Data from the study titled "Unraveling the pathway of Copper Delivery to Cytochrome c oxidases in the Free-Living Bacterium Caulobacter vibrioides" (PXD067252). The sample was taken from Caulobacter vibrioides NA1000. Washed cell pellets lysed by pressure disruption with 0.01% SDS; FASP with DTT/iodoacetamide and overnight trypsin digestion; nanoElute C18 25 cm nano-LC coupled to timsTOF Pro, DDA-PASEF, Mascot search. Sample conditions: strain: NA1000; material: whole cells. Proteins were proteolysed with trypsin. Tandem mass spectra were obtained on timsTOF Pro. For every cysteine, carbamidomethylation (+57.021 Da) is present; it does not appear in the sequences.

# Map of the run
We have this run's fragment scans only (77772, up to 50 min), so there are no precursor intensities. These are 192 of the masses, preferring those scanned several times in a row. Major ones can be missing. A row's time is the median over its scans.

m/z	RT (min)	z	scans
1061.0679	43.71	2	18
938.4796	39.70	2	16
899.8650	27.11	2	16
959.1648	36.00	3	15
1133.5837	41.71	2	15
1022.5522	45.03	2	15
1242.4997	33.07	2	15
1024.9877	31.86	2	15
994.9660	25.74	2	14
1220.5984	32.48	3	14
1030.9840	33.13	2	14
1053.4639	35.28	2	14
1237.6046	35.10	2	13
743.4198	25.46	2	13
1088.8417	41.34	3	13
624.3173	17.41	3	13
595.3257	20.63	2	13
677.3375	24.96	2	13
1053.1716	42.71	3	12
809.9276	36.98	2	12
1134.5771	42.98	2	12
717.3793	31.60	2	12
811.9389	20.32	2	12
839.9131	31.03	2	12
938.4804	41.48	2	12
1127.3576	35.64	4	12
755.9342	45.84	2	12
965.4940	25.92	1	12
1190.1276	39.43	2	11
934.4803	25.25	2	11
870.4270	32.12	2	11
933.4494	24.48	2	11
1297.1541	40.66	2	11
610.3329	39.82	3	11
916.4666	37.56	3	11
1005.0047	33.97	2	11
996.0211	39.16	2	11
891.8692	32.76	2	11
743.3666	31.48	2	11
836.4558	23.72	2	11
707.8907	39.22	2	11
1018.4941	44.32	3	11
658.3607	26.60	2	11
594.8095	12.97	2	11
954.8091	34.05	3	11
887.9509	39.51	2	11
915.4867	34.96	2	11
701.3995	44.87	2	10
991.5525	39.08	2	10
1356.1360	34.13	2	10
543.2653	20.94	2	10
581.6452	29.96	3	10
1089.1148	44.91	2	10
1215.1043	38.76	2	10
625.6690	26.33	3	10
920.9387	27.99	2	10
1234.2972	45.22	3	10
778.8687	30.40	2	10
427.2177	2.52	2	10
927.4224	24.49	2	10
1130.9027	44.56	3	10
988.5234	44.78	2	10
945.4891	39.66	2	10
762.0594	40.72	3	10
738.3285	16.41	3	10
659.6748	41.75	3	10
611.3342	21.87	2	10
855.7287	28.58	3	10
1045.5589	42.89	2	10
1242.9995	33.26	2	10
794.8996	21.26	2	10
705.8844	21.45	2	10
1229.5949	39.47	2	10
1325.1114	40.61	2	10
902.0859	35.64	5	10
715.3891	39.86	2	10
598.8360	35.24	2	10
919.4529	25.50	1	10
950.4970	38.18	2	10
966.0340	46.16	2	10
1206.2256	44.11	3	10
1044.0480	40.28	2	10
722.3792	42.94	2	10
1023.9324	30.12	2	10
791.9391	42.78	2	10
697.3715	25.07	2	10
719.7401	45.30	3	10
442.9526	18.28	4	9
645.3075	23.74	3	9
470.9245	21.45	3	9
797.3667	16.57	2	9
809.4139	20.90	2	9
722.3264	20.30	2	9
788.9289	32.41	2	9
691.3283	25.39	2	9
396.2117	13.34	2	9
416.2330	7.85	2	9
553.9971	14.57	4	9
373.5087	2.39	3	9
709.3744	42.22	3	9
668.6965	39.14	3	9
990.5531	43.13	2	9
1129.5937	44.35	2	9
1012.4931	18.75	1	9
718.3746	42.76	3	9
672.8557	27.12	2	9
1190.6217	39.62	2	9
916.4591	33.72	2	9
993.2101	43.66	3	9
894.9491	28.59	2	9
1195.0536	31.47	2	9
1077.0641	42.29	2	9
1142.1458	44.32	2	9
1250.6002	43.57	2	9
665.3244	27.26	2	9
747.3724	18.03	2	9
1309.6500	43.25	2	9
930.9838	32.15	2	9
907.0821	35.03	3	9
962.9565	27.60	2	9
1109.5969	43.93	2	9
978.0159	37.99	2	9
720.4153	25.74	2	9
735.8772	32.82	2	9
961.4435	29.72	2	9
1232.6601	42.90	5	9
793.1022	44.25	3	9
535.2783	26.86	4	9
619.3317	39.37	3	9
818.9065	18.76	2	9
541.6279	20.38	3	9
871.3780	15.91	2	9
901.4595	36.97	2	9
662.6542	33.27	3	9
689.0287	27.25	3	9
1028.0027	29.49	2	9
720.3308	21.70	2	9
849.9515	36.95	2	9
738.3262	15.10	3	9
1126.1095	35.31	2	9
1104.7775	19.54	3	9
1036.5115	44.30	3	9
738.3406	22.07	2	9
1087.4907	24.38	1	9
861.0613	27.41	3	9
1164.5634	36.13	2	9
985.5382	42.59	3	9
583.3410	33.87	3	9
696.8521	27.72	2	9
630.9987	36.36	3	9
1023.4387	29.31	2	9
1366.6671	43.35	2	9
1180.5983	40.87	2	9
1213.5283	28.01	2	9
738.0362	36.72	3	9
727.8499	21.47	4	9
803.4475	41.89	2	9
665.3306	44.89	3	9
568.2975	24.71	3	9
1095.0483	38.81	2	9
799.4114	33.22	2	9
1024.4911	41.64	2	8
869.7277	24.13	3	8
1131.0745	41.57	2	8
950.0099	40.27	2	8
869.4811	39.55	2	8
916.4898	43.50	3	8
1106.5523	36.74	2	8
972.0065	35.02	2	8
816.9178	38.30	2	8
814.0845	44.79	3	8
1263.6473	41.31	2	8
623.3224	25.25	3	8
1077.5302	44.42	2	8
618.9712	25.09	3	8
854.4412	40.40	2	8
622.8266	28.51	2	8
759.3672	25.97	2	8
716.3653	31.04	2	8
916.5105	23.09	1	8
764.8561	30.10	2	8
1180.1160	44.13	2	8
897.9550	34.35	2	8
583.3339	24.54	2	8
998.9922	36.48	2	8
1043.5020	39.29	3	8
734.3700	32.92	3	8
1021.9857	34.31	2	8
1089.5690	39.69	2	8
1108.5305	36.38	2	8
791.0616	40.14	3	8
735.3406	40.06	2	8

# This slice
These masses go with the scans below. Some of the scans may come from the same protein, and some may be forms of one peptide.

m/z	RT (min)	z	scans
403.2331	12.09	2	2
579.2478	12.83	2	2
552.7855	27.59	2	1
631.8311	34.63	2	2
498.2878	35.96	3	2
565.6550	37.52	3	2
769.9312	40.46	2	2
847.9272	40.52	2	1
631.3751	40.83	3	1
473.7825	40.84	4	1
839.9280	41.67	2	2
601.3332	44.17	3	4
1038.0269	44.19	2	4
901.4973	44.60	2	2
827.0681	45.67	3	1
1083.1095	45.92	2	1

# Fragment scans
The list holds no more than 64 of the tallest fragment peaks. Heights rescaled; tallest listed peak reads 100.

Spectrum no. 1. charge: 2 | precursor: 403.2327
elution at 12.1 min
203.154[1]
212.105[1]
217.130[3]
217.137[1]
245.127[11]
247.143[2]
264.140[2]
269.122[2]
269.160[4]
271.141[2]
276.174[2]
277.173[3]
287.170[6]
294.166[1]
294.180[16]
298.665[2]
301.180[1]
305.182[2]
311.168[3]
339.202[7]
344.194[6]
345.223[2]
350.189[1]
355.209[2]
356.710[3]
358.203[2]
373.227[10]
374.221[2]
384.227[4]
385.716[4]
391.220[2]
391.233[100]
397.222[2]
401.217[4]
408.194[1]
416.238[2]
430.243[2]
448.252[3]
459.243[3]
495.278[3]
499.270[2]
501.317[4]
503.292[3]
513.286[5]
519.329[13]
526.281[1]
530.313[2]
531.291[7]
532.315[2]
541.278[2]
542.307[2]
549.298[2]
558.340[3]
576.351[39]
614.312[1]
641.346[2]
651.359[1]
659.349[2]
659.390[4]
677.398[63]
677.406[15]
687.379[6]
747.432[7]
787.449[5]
Candidates:
1. GATGKPFK (prob. 99%)
Fragment ions: 212.11 = b3-H2O, 245.13 = internal-PF, 269.12 = b4-H2O, 269.16 = internal-TGK-H2O, 287.17 = internal-TGK, 294.18 = y2, 339.20 = y6++, 391.23 = y3, 397.22 = b5-H2O, 430.24 = internal-GKPF, 501.32 = y4-H2O, 519.33 = y4, 576.35 = y5, 641.35 = b7-H2O, 659.35 = b7, 659.39 = y6-H2O, 677.40 = y6

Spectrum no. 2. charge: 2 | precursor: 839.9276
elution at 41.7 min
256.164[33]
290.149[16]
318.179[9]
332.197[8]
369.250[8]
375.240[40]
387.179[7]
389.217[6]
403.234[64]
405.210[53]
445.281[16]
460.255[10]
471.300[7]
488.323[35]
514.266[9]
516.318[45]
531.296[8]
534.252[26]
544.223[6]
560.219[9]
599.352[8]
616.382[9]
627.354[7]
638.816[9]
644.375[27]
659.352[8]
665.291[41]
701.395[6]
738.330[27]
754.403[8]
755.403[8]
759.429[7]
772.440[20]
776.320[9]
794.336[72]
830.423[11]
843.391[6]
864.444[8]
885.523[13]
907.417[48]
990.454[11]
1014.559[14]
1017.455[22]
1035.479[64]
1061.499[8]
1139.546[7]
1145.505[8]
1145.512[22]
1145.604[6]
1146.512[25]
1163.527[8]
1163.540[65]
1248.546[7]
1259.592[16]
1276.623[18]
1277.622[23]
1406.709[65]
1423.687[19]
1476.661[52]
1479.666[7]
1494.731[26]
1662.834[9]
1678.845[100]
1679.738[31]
Candidates:
1. LAAFLQQLEMESNGK (prob. 99%)
Fragment ions: 256.16 = b3, 290.15 = internal-AAF, 318.18 = y3, 332.20 = internal-AFL, 375.24 = a4, 389.22 = internal-FLQ, 403.23 = b4, 405.21 = y4, 460.26 = internal-AFLQ, 488.32 = a5, 516.32 = b5, 534.25 = y5, 616.38 = a6, 627.35 = b6-NH3, 638.82 = y11++, 644.38 = b6, 665.29 = y6, 755.40 = b7-NH3, 772.44 = b7, 776.32 = y7-H2O, 794.34 = y7, 885.52 = b8, 907.42 = y8, 1014.56 = b9, 1017.46 = y9-H2O, 1035.48 = y9, 1145.51 = y10-H2O, 1145.60 = b10, 1146.51 = y10-NH3, 1163.54 = y10, 1259.59 = y11-NH3, 1276.62 = y11, 1277.62 = y11 isotope, 1423.69 = y12, 1494.73 = y13, 1678.85 = precursor

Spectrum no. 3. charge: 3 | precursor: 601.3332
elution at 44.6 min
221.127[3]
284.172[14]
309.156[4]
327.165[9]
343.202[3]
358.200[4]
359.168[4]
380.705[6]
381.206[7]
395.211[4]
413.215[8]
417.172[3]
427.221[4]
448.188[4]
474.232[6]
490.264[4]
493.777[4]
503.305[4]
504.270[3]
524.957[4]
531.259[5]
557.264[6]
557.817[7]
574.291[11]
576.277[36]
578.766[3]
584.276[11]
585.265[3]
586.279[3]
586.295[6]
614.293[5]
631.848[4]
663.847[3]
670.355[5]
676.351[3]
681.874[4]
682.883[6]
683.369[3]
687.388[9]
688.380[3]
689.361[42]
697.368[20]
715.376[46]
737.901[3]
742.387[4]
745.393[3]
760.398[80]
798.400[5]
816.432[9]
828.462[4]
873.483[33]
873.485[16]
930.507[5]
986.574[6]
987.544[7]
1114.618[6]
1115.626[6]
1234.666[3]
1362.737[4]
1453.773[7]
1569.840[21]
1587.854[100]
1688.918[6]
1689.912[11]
Candidates:
1. LTPQTFGALIALYEHK (prob. 99%)
Fragment ions: 284.17 = y2, 309.16 = internal-TPQ-H2O, 327.17 = internal-TPQ, 380.71 = y6++, 395.21 = y3-H2O, 413.22 = y3, 474.23 = internal-PQTF, 531.26 = internal-PQTFG, 557.82 = y10++, 576.28 = y4, 670.36 = b6-H2O, 681.87 = y12++, 689.36 = y5, 742.39 = y6-H2O, 745.39 = b7, 760.40 = y6, 816.43 = b8, 873.48 = y7, 986.57 = y8, 1114.62 = y10, 1115.63 = y10 isotope, 1362.74 = y12, 1569.84 = y14-H2O, 1587.85 = y14, 1688.92 = y15, 1689.91 = y15 isotope

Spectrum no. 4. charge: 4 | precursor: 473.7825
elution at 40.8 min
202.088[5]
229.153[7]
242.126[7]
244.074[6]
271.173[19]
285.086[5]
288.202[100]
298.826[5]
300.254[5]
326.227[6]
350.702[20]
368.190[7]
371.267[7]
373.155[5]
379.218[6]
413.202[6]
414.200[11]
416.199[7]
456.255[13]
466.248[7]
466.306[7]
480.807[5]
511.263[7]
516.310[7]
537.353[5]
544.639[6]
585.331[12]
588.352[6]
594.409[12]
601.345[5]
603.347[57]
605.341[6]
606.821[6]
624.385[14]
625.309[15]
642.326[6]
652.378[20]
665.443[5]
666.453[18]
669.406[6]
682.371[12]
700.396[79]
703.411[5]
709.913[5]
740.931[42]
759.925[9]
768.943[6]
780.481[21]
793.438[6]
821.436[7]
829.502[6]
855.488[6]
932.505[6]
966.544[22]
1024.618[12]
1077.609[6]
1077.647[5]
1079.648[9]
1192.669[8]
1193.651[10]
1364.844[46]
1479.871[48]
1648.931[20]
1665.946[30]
Candidates:
1. LLWDALRPVKPSIDLR (prob. 99%)
Fragment ions: 271.17 = y2-NH3, 288.20 = y2, 350.70 = y6++, 413.20 = internal-PSID, 456.26 = internal-DALR, 516.31 = y4, 585.33 = y5-H2O, 588.35 = b10-NH3++, 603.35 = y5, 700.40 = y6, 1024.62 = y9, 1364.84 = y12, 1479.87 = y13, 1648.93 = y14-NH3, 1665.95 = y14

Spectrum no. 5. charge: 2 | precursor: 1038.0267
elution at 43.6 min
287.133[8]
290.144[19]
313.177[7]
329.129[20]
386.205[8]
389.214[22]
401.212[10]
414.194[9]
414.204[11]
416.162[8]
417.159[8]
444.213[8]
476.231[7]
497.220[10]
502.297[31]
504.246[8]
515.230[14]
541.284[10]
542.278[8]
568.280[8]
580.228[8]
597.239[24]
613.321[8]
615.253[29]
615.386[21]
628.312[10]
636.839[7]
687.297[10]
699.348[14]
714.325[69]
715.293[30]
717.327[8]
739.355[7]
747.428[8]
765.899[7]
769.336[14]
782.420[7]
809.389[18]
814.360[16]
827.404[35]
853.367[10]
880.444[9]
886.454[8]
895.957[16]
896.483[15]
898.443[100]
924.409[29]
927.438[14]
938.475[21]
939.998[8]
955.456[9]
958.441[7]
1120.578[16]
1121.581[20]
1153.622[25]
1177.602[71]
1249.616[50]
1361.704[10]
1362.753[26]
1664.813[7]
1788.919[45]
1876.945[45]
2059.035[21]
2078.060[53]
Candidates:
1. AQSPCAVLAGPYNMILVDR (prob. 99%)
Fragment ions: 287.13 = b3, 290.14 = y2, 329.13 = internal-PCA, 389.21 = y3, 416.16 = internal-SPCA, 502.30 = y4, 597.24 = b6-H2O, 615.25 = b6, 615.39 = y5, 714.33 = b7, 809.39 = b8-H2O, 827.40 = b8, 880.44 = b9-H2O, 886.45 = y16-NH3++, 898.44 = b9, 938.48 = y17++, 955.46 = b10, 1120.58 = y9, 1121.58 = y9 isotope, 1177.60 = y10, 1361.70 = y12, 1788.92 = y16
Probably co-isolated: DQGIDGEVLLIADGNGDFTK [z=2] - 814.36 = b8, 853.37 = y8, 924.41 = y9, 927.44 = b9

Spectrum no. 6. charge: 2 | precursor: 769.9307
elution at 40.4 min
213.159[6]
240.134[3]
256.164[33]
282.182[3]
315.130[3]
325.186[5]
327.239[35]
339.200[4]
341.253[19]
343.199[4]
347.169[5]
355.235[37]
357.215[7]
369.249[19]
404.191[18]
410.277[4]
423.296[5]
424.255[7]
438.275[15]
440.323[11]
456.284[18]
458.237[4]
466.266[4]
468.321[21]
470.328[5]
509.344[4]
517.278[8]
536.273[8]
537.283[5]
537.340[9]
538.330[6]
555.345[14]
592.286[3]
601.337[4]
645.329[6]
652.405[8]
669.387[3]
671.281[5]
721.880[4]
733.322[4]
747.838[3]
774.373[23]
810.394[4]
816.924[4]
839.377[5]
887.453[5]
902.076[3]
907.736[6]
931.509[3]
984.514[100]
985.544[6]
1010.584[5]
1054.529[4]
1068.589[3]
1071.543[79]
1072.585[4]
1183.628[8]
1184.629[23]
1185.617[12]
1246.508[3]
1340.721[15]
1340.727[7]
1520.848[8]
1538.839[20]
Candidates:
1. VVGVLSPIEQLGGDR (prob. 99%)
Fragment ions: 213.16 = internal-VL, 256.16 = b3, 327.24 = a4, 347.17 = y3, 355.24 = b4, 357.22 = internal-GVLS, 369.25 = internal-VGVL, 404.19 = y4, 440.32 = a5, 468.32 = b5, 517.28 = y5, 536.27 = y10++, 537.34 = b6-H2O, 555.35 = b6, 645.33 = y6, 652.41 = b7, 774.37 = y7, 887.45 = y8, 984.51 = y9, 1054.53 = y10-NH3, 1071.54 = y10, 1184.63 = y11, 1340.72 = y13

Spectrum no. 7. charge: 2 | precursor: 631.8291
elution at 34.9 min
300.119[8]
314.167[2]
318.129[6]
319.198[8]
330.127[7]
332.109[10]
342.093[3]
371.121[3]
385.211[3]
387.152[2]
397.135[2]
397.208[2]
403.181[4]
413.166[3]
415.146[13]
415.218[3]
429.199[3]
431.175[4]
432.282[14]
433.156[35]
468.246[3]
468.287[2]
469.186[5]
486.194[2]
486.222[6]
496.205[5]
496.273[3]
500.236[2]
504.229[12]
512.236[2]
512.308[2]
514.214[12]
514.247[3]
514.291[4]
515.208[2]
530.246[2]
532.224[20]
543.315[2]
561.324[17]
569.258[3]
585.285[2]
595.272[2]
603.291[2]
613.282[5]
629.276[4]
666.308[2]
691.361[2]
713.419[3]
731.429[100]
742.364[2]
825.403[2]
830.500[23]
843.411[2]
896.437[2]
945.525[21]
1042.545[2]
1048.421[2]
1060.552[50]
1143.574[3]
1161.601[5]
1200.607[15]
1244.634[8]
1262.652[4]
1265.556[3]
Candidates:
1. TTDDVVAELTAK (prob. 99%)
Fragment ions: 300.12 = b3-H2O, 318.13 = b3, 319.20 = y3, 330.13 = internal-DDV, 332.11 = internal-TDD, 415.15 = b4-H2O, 415.22 = internal-AELT, 429.20 = internal-DDVV, 431.18 = internal-TDDV, 432.28 = y4, 433.16 = b4, 504.23 = a5, 514.21 = b5-H2O, 532.22 = b5, 543.32 = y5-H2O, 561.32 = y5, 613.28 = b6-H2O, 713.42 = y7-H2O, 731.43 = y7, 830.50 = y8, 945.53 = y9, 1042.55 = y10-H2O, 1060.55 = y10, 1161.60 = y11, 1262.65 = precursor

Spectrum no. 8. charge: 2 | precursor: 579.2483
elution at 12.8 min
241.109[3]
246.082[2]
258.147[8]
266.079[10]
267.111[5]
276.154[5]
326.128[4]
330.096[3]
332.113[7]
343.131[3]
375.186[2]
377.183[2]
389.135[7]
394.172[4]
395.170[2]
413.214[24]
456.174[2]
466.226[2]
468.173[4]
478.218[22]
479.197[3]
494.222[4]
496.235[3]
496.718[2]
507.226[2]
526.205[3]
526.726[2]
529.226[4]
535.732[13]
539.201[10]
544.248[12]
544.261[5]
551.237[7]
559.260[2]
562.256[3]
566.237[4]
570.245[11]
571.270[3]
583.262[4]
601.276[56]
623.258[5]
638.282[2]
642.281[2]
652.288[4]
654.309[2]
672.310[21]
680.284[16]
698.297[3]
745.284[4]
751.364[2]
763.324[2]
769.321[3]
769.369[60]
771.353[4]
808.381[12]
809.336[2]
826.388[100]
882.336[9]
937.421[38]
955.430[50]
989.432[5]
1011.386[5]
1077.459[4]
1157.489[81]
Candidates:
1. SDEGPAGMHEK (prob. 99%)
Fragment ions: 258.15 = y2-H2O, 267.11 = internal-HE, 276.15 = y2, 326.13 = internal-GMH, 332.11 = b3, 389.14 = b4, 413.21 = y3, 468.17 = b5-H2O, 478.22 = y9++, 494.22 = internal-PAGMH, 526.73 = y10-H2O++, 535.73 = y10++, 539.20 = b6-H2O, 544.25 = y4, 570.25 = precursor-H2O++, 583.26 = y5-H2O, 601.28 = y5, 623.26 = internal-PAGMHE, 654.31 = y6-H2O, 672.31 = y6, 745.28 = b8, 751.36 = y7-H2O, 769.37 = y7, 808.38 = y8-H2O, 826.39 = y8, 882.34 = b9, 937.42 = y9-H2O, 955.43 = y9, 1011.39 = b10, 1157.49 = precursor

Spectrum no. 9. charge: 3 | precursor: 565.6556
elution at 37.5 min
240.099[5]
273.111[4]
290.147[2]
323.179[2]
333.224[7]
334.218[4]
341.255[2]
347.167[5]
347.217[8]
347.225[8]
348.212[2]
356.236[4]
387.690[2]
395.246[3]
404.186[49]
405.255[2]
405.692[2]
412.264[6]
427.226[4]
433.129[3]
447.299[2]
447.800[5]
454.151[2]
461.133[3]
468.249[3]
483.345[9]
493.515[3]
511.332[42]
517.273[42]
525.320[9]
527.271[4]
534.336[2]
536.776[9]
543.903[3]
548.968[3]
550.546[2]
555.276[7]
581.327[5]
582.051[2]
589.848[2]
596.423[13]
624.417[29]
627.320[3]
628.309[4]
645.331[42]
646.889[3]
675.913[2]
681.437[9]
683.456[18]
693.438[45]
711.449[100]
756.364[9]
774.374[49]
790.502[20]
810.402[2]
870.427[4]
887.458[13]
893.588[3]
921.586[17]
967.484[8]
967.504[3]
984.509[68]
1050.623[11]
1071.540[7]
Relative to scan 6, the neutral mass is about 156.10 Da heavier. The peaks in common include scan 6's y3, y4, y5, y6, y7, y8, y9 and y10. Shifted by that mass: that scan's b3 to 412.26 (b4 here), b4 to 511.33 (b5 here), b5 to 624.42 (b6 here), b6 to 711.45 (b7 here).
Candidates:
1. RVVGVLSPIEQLGGDR (prob. 99%)
Fragment ions: 290.15 = y2, 347.17 = y3, 347.23 = b7-H2O++, 387.69 = y7++, 404.19 = y4, 412.26 = b4, 511.33 = b5, 517.27 = y5, 527.27 = y10-H2O++, 581.33 = b11-NH3++, 589.85 = b11++, 596.42 = a6, 624.42 = b6, 627.32 = y6-H2O, 628.31 = y6-NH3, 645.33 = y6, 683.46 = a7, 693.44 = b7-H2O, 711.45 = b7, 756.36 = y7-H2O, 774.37 = y7, 870.43 = y8-NH3, 887.46 = y8, 893.59 = a9, 921.59 = b9, 967.48 = y9-NH3, 984.51 = y9, 1050.62 = b10, 1071.54 = y10

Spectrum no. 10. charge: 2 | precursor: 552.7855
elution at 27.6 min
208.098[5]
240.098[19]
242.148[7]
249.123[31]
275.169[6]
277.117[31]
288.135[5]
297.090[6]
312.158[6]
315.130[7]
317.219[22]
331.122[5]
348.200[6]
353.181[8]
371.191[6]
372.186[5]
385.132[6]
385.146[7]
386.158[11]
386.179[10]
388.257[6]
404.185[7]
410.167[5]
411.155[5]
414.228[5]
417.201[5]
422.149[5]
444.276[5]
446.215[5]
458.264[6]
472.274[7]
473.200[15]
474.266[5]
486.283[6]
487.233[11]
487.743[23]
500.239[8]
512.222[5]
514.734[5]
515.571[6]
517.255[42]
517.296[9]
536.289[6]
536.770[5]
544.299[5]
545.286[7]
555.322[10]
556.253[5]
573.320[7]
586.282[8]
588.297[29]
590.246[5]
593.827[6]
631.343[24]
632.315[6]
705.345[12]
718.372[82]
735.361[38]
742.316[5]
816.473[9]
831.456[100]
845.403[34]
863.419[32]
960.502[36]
Candidates:
1. LQQFAPNMR (prob. 99%)
Fragment ions: 242.15 = b2, 353.18 = b3-NH3, 517.26 = y4, 588.30 = y5, 735.36 = y6, 863.42 = y7

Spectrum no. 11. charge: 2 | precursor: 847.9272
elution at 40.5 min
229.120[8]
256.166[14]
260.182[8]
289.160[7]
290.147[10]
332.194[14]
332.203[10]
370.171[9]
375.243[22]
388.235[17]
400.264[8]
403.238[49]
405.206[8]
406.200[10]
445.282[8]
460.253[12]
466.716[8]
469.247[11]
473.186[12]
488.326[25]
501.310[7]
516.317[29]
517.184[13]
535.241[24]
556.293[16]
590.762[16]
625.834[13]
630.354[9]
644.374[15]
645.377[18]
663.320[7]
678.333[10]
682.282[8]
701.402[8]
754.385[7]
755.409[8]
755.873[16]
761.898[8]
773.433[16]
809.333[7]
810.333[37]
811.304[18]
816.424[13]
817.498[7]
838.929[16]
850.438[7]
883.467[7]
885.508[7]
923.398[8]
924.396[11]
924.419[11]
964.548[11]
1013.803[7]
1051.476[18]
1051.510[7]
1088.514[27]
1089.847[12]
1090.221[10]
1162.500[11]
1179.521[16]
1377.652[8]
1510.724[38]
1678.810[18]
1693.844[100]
Against scan 2, the neutral mass is about 16.00 Da heavier. The peaks in common include that scan's b3, b4, b5, b6, b8 and y4. Moved by the same mass: that scan's y7 to 810.33, y8 to 923.40, y9 to 1051.48, y10 to 1179.52, y13 to 1510.72.
Candidates:
1. LAAFLQQLEM[Oxidation]ESNGK (prob. 99%)
Fragment ions: 256.17 = b3, 290.15 = internal-AAF, 332.19 = internal-AFL, 403.24 = b4, 405.21 = y4, 460.25 = internal-AFLQ, 488.33 = a5, 516.32 = b5, 644.37 = b6, 755.41 = b7-NH3, 755.87 = y13++, 810.33 = y7, 838.93 = precursor-H2O++, 885.51 = b8, 923.40 = y8, 1051.48 = y9, 1162.50 = y10-NH3, 1179.52 = y10, 1377.65 = b12, 1510.72 = y13

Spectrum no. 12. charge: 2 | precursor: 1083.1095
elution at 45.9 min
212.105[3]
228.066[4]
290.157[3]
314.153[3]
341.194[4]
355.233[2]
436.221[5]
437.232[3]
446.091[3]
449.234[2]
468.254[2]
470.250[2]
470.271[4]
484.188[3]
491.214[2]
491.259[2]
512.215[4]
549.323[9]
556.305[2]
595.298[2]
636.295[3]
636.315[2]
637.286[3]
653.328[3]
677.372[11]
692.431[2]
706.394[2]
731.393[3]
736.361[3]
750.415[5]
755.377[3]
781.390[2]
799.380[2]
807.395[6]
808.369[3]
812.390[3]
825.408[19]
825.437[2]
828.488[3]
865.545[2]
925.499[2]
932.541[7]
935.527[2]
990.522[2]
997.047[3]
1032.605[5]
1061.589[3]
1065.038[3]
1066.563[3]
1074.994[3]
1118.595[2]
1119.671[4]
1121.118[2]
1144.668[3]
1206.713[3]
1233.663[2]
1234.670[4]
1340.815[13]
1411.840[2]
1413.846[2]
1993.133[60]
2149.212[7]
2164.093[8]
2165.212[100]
Candidates:
1. TAPLEQNAPVLVALAQIFNR (prob. 90%)
Fragment ions: 355.23 = internal-VALA, 549.32 = y4, 653.33 = internal-PLEQNA, 677.37 = y5, 731.39 = y6-NH3, 736.36 = b7-H2O, 807.40 = b8-H2O, 808.37 = b8-NH3, 825.41 = b8, 932.54 = y8, 997.05 = y18++, 1144.67 = y10, 1233.66 = b12, 1340.82 = y12, 1411.84 = y13, 1993.13 = y18, 2165.21 = precursor

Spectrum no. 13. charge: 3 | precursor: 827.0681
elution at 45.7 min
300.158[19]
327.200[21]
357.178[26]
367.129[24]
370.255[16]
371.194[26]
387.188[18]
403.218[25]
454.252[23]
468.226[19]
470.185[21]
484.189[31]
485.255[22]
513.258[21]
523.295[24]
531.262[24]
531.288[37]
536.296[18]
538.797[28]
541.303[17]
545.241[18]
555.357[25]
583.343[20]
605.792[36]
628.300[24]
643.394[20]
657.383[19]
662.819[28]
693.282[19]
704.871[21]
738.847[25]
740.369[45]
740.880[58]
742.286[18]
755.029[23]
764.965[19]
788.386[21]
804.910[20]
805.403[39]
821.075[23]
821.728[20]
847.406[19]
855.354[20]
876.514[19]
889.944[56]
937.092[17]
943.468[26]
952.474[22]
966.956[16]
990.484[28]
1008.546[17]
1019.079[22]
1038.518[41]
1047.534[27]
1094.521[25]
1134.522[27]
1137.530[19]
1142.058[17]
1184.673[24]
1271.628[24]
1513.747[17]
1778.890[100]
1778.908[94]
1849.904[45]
Candidates:
1. QAWDEAGLEAALDLAHAADVEGAR (prob. 90%)
Fragment ions: 357.18 = internal-AADV, 371.19 = internal-EAGL, 484.19 = b4-NH3, 531.29 = y5, 628.30 = y6-H2O, 704.87 = y14++, 740.37 = y15++, 788.39 = y8, 804.91 = y16++, 821.08 = precursor-H2O+++, 889.94 = y18++, 1038.52 = y21-H2O++, 1778.91 = y18, 1849.90 = y19

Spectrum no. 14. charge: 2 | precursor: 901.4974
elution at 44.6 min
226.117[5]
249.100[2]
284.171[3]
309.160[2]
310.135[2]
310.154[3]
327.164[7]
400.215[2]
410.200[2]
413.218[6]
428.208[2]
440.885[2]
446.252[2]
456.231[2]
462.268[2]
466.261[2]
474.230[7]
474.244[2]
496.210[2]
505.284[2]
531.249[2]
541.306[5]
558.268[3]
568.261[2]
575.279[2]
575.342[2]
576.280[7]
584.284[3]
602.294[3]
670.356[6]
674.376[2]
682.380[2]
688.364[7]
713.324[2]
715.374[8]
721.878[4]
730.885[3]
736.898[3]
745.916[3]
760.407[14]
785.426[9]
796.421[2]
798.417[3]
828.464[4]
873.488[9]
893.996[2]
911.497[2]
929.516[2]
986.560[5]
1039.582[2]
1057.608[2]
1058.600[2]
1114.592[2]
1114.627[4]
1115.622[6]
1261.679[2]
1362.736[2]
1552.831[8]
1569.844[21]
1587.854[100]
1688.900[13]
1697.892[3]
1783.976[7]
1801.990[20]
The same neutral mass as scan 3, in a different charge state and at about the same time. Shared peaks include scan 3's y4, y6, y7, y8, y10, y12, y14 and y15.
Candidates:
1. LTPQTFGALIALYEHK (prob. 99%)
Fragment ions: 284.17 = y2, 327.16 = internal-TPQ, 413.22 = y3, 541.31 = b5, 558.27 = y4-H2O, 576.28 = y4, 602.29 = internal-PQTFGA, 670.36 = b6-H2O, 688.36 = b6, 736.90 = y13-H2O++, 745.92 = y13++, 760.41 = y6, 785.43 = y14-H2O++, 798.42 = b8-H2O, 873.49 = y7, 911.50 = b9-H2O, 929.52 = b9, 986.56 = y8, 1039.58 = y9-H2O, 1057.61 = y9, 1114.63 = y10, 1115.62 = y10 isotope, 1261.68 = y11, 1362.74 = y12, 1569.84 = y14-H2O, 1587.85 = y14, 1688.90 = y15, 1801.99 = precursor

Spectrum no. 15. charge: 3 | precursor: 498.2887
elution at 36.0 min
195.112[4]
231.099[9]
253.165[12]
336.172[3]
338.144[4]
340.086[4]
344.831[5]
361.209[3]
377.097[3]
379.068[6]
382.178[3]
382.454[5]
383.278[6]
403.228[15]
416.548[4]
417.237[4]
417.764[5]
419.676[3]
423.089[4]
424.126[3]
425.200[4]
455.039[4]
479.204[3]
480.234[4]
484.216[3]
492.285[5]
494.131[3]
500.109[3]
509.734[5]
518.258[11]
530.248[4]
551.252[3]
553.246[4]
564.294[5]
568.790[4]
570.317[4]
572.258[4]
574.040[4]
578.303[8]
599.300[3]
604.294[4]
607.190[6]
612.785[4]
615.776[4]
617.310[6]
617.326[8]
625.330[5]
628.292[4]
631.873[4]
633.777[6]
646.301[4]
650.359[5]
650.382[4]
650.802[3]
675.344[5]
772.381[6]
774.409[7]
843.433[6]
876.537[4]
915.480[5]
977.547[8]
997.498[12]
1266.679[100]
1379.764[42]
Candidates:
1. LILRPPADVDLDR (prob. 98%)
Fragment ions: 195.11 = internal-PP, 383.28 = internal-ILR, 403.23 = y3, 492.29 = precursor-H2O+++, 518.26 = y4, 568.79 = y10-NH3++, 617.33 = y5, 625.33 = y11-NH3++, 876.54 = b8, 997.50 = y9, 1266.68 = y11, 1379.76 = y12

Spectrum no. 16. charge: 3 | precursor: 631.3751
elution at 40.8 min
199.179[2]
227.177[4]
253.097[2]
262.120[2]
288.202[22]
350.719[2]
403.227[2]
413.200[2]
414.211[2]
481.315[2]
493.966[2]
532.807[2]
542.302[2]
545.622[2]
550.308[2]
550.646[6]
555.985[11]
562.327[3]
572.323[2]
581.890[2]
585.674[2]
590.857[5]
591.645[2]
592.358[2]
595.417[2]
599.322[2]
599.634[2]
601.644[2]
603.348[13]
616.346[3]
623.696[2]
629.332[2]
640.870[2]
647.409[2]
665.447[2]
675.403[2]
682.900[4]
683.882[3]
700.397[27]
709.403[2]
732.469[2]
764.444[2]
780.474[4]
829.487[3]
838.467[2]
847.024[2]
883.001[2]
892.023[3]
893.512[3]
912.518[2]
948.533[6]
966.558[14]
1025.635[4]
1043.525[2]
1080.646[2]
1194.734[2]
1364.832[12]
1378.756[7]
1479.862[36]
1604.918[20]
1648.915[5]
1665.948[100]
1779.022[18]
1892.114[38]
The same neutral mass as scan 4, in a different charge state and at about the same time. Shared peaks include that scan's y2, y5, y6, y12, y13 and y14.
Candidates:
1. LLWDALRPVKPSIDLR (prob. 99%)
Fragment ions: 199.18 = a2, 227.18 = b2, 288.20 = y2, 403.23 = y3, 413.20 = internal-PSID, 532.81 = b9++, 555.99 = y14+++, 590.86 = y10++, 599.32 = b5, 603.35 = y5, 647.41 = y11++, 700.40 = y6, 948.53 = b8-NH3, 1364.83 = y12, 1479.86 = y13, 1604.92 = b14, 1648.92 = y14-NH3, 1665.95 = y14, 1779.02 = y15, 1892.11 = precursor

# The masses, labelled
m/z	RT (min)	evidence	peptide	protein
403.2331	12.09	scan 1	GATGKPFK	pgi
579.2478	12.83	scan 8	SDEGPAGMHEK	pgi
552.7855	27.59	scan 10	LQQFAPNMR	ATP-dependent helicase (A0A0H3C9U7)
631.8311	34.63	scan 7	TTDDVVAELTAK	pgi
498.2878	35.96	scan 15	LILRPPADVDLDR	Ribosomal-protein-alanine acetyltransferase (A0A0H3C6J1)
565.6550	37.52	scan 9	RVVGVLSPIEQLGGDR	surF1
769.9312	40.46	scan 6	VVGVLSPIEQLGGDR	surF1
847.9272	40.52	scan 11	LAAFLQQLEM[Oxidation]ESNGK	pgi
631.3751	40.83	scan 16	LLWDALRPVKPSIDLR	pgi
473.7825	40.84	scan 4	LLWDALRPVKPSIDLR	pgi
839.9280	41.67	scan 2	LAAFLQQLEMESNGK	pgi
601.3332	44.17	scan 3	LTPQTFGALIALYEHK	pgi
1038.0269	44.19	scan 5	AQSPCAVLAGPYNMILVDR	surF1
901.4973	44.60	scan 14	LTPQTFGALIALYEHK	pgi
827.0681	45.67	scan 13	QAWDEAGLEAALDLAHAADVEGAR	pgi
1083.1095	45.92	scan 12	TAPLEQNAPVLVALAQIFNR	pgi

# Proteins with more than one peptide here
- Scans 1, 2, 3, 4, 7, 8, 11, 12, 13, 14 and 16: 8 peptides of Glucose-6-phosphate isomerase (pgi, B8GY92). These scans cover residues 51-74, 136-143, 159-174, 300-319, 339-353, 403-413, 430-441 and 471-486 of its 539 residues.
- Scans 5, 6 and 9: 3 peptides of SURF1-like protein (surF1, A0A0H3CD96). These scans cover residues 103-121 and 143-158 of its 228 residues.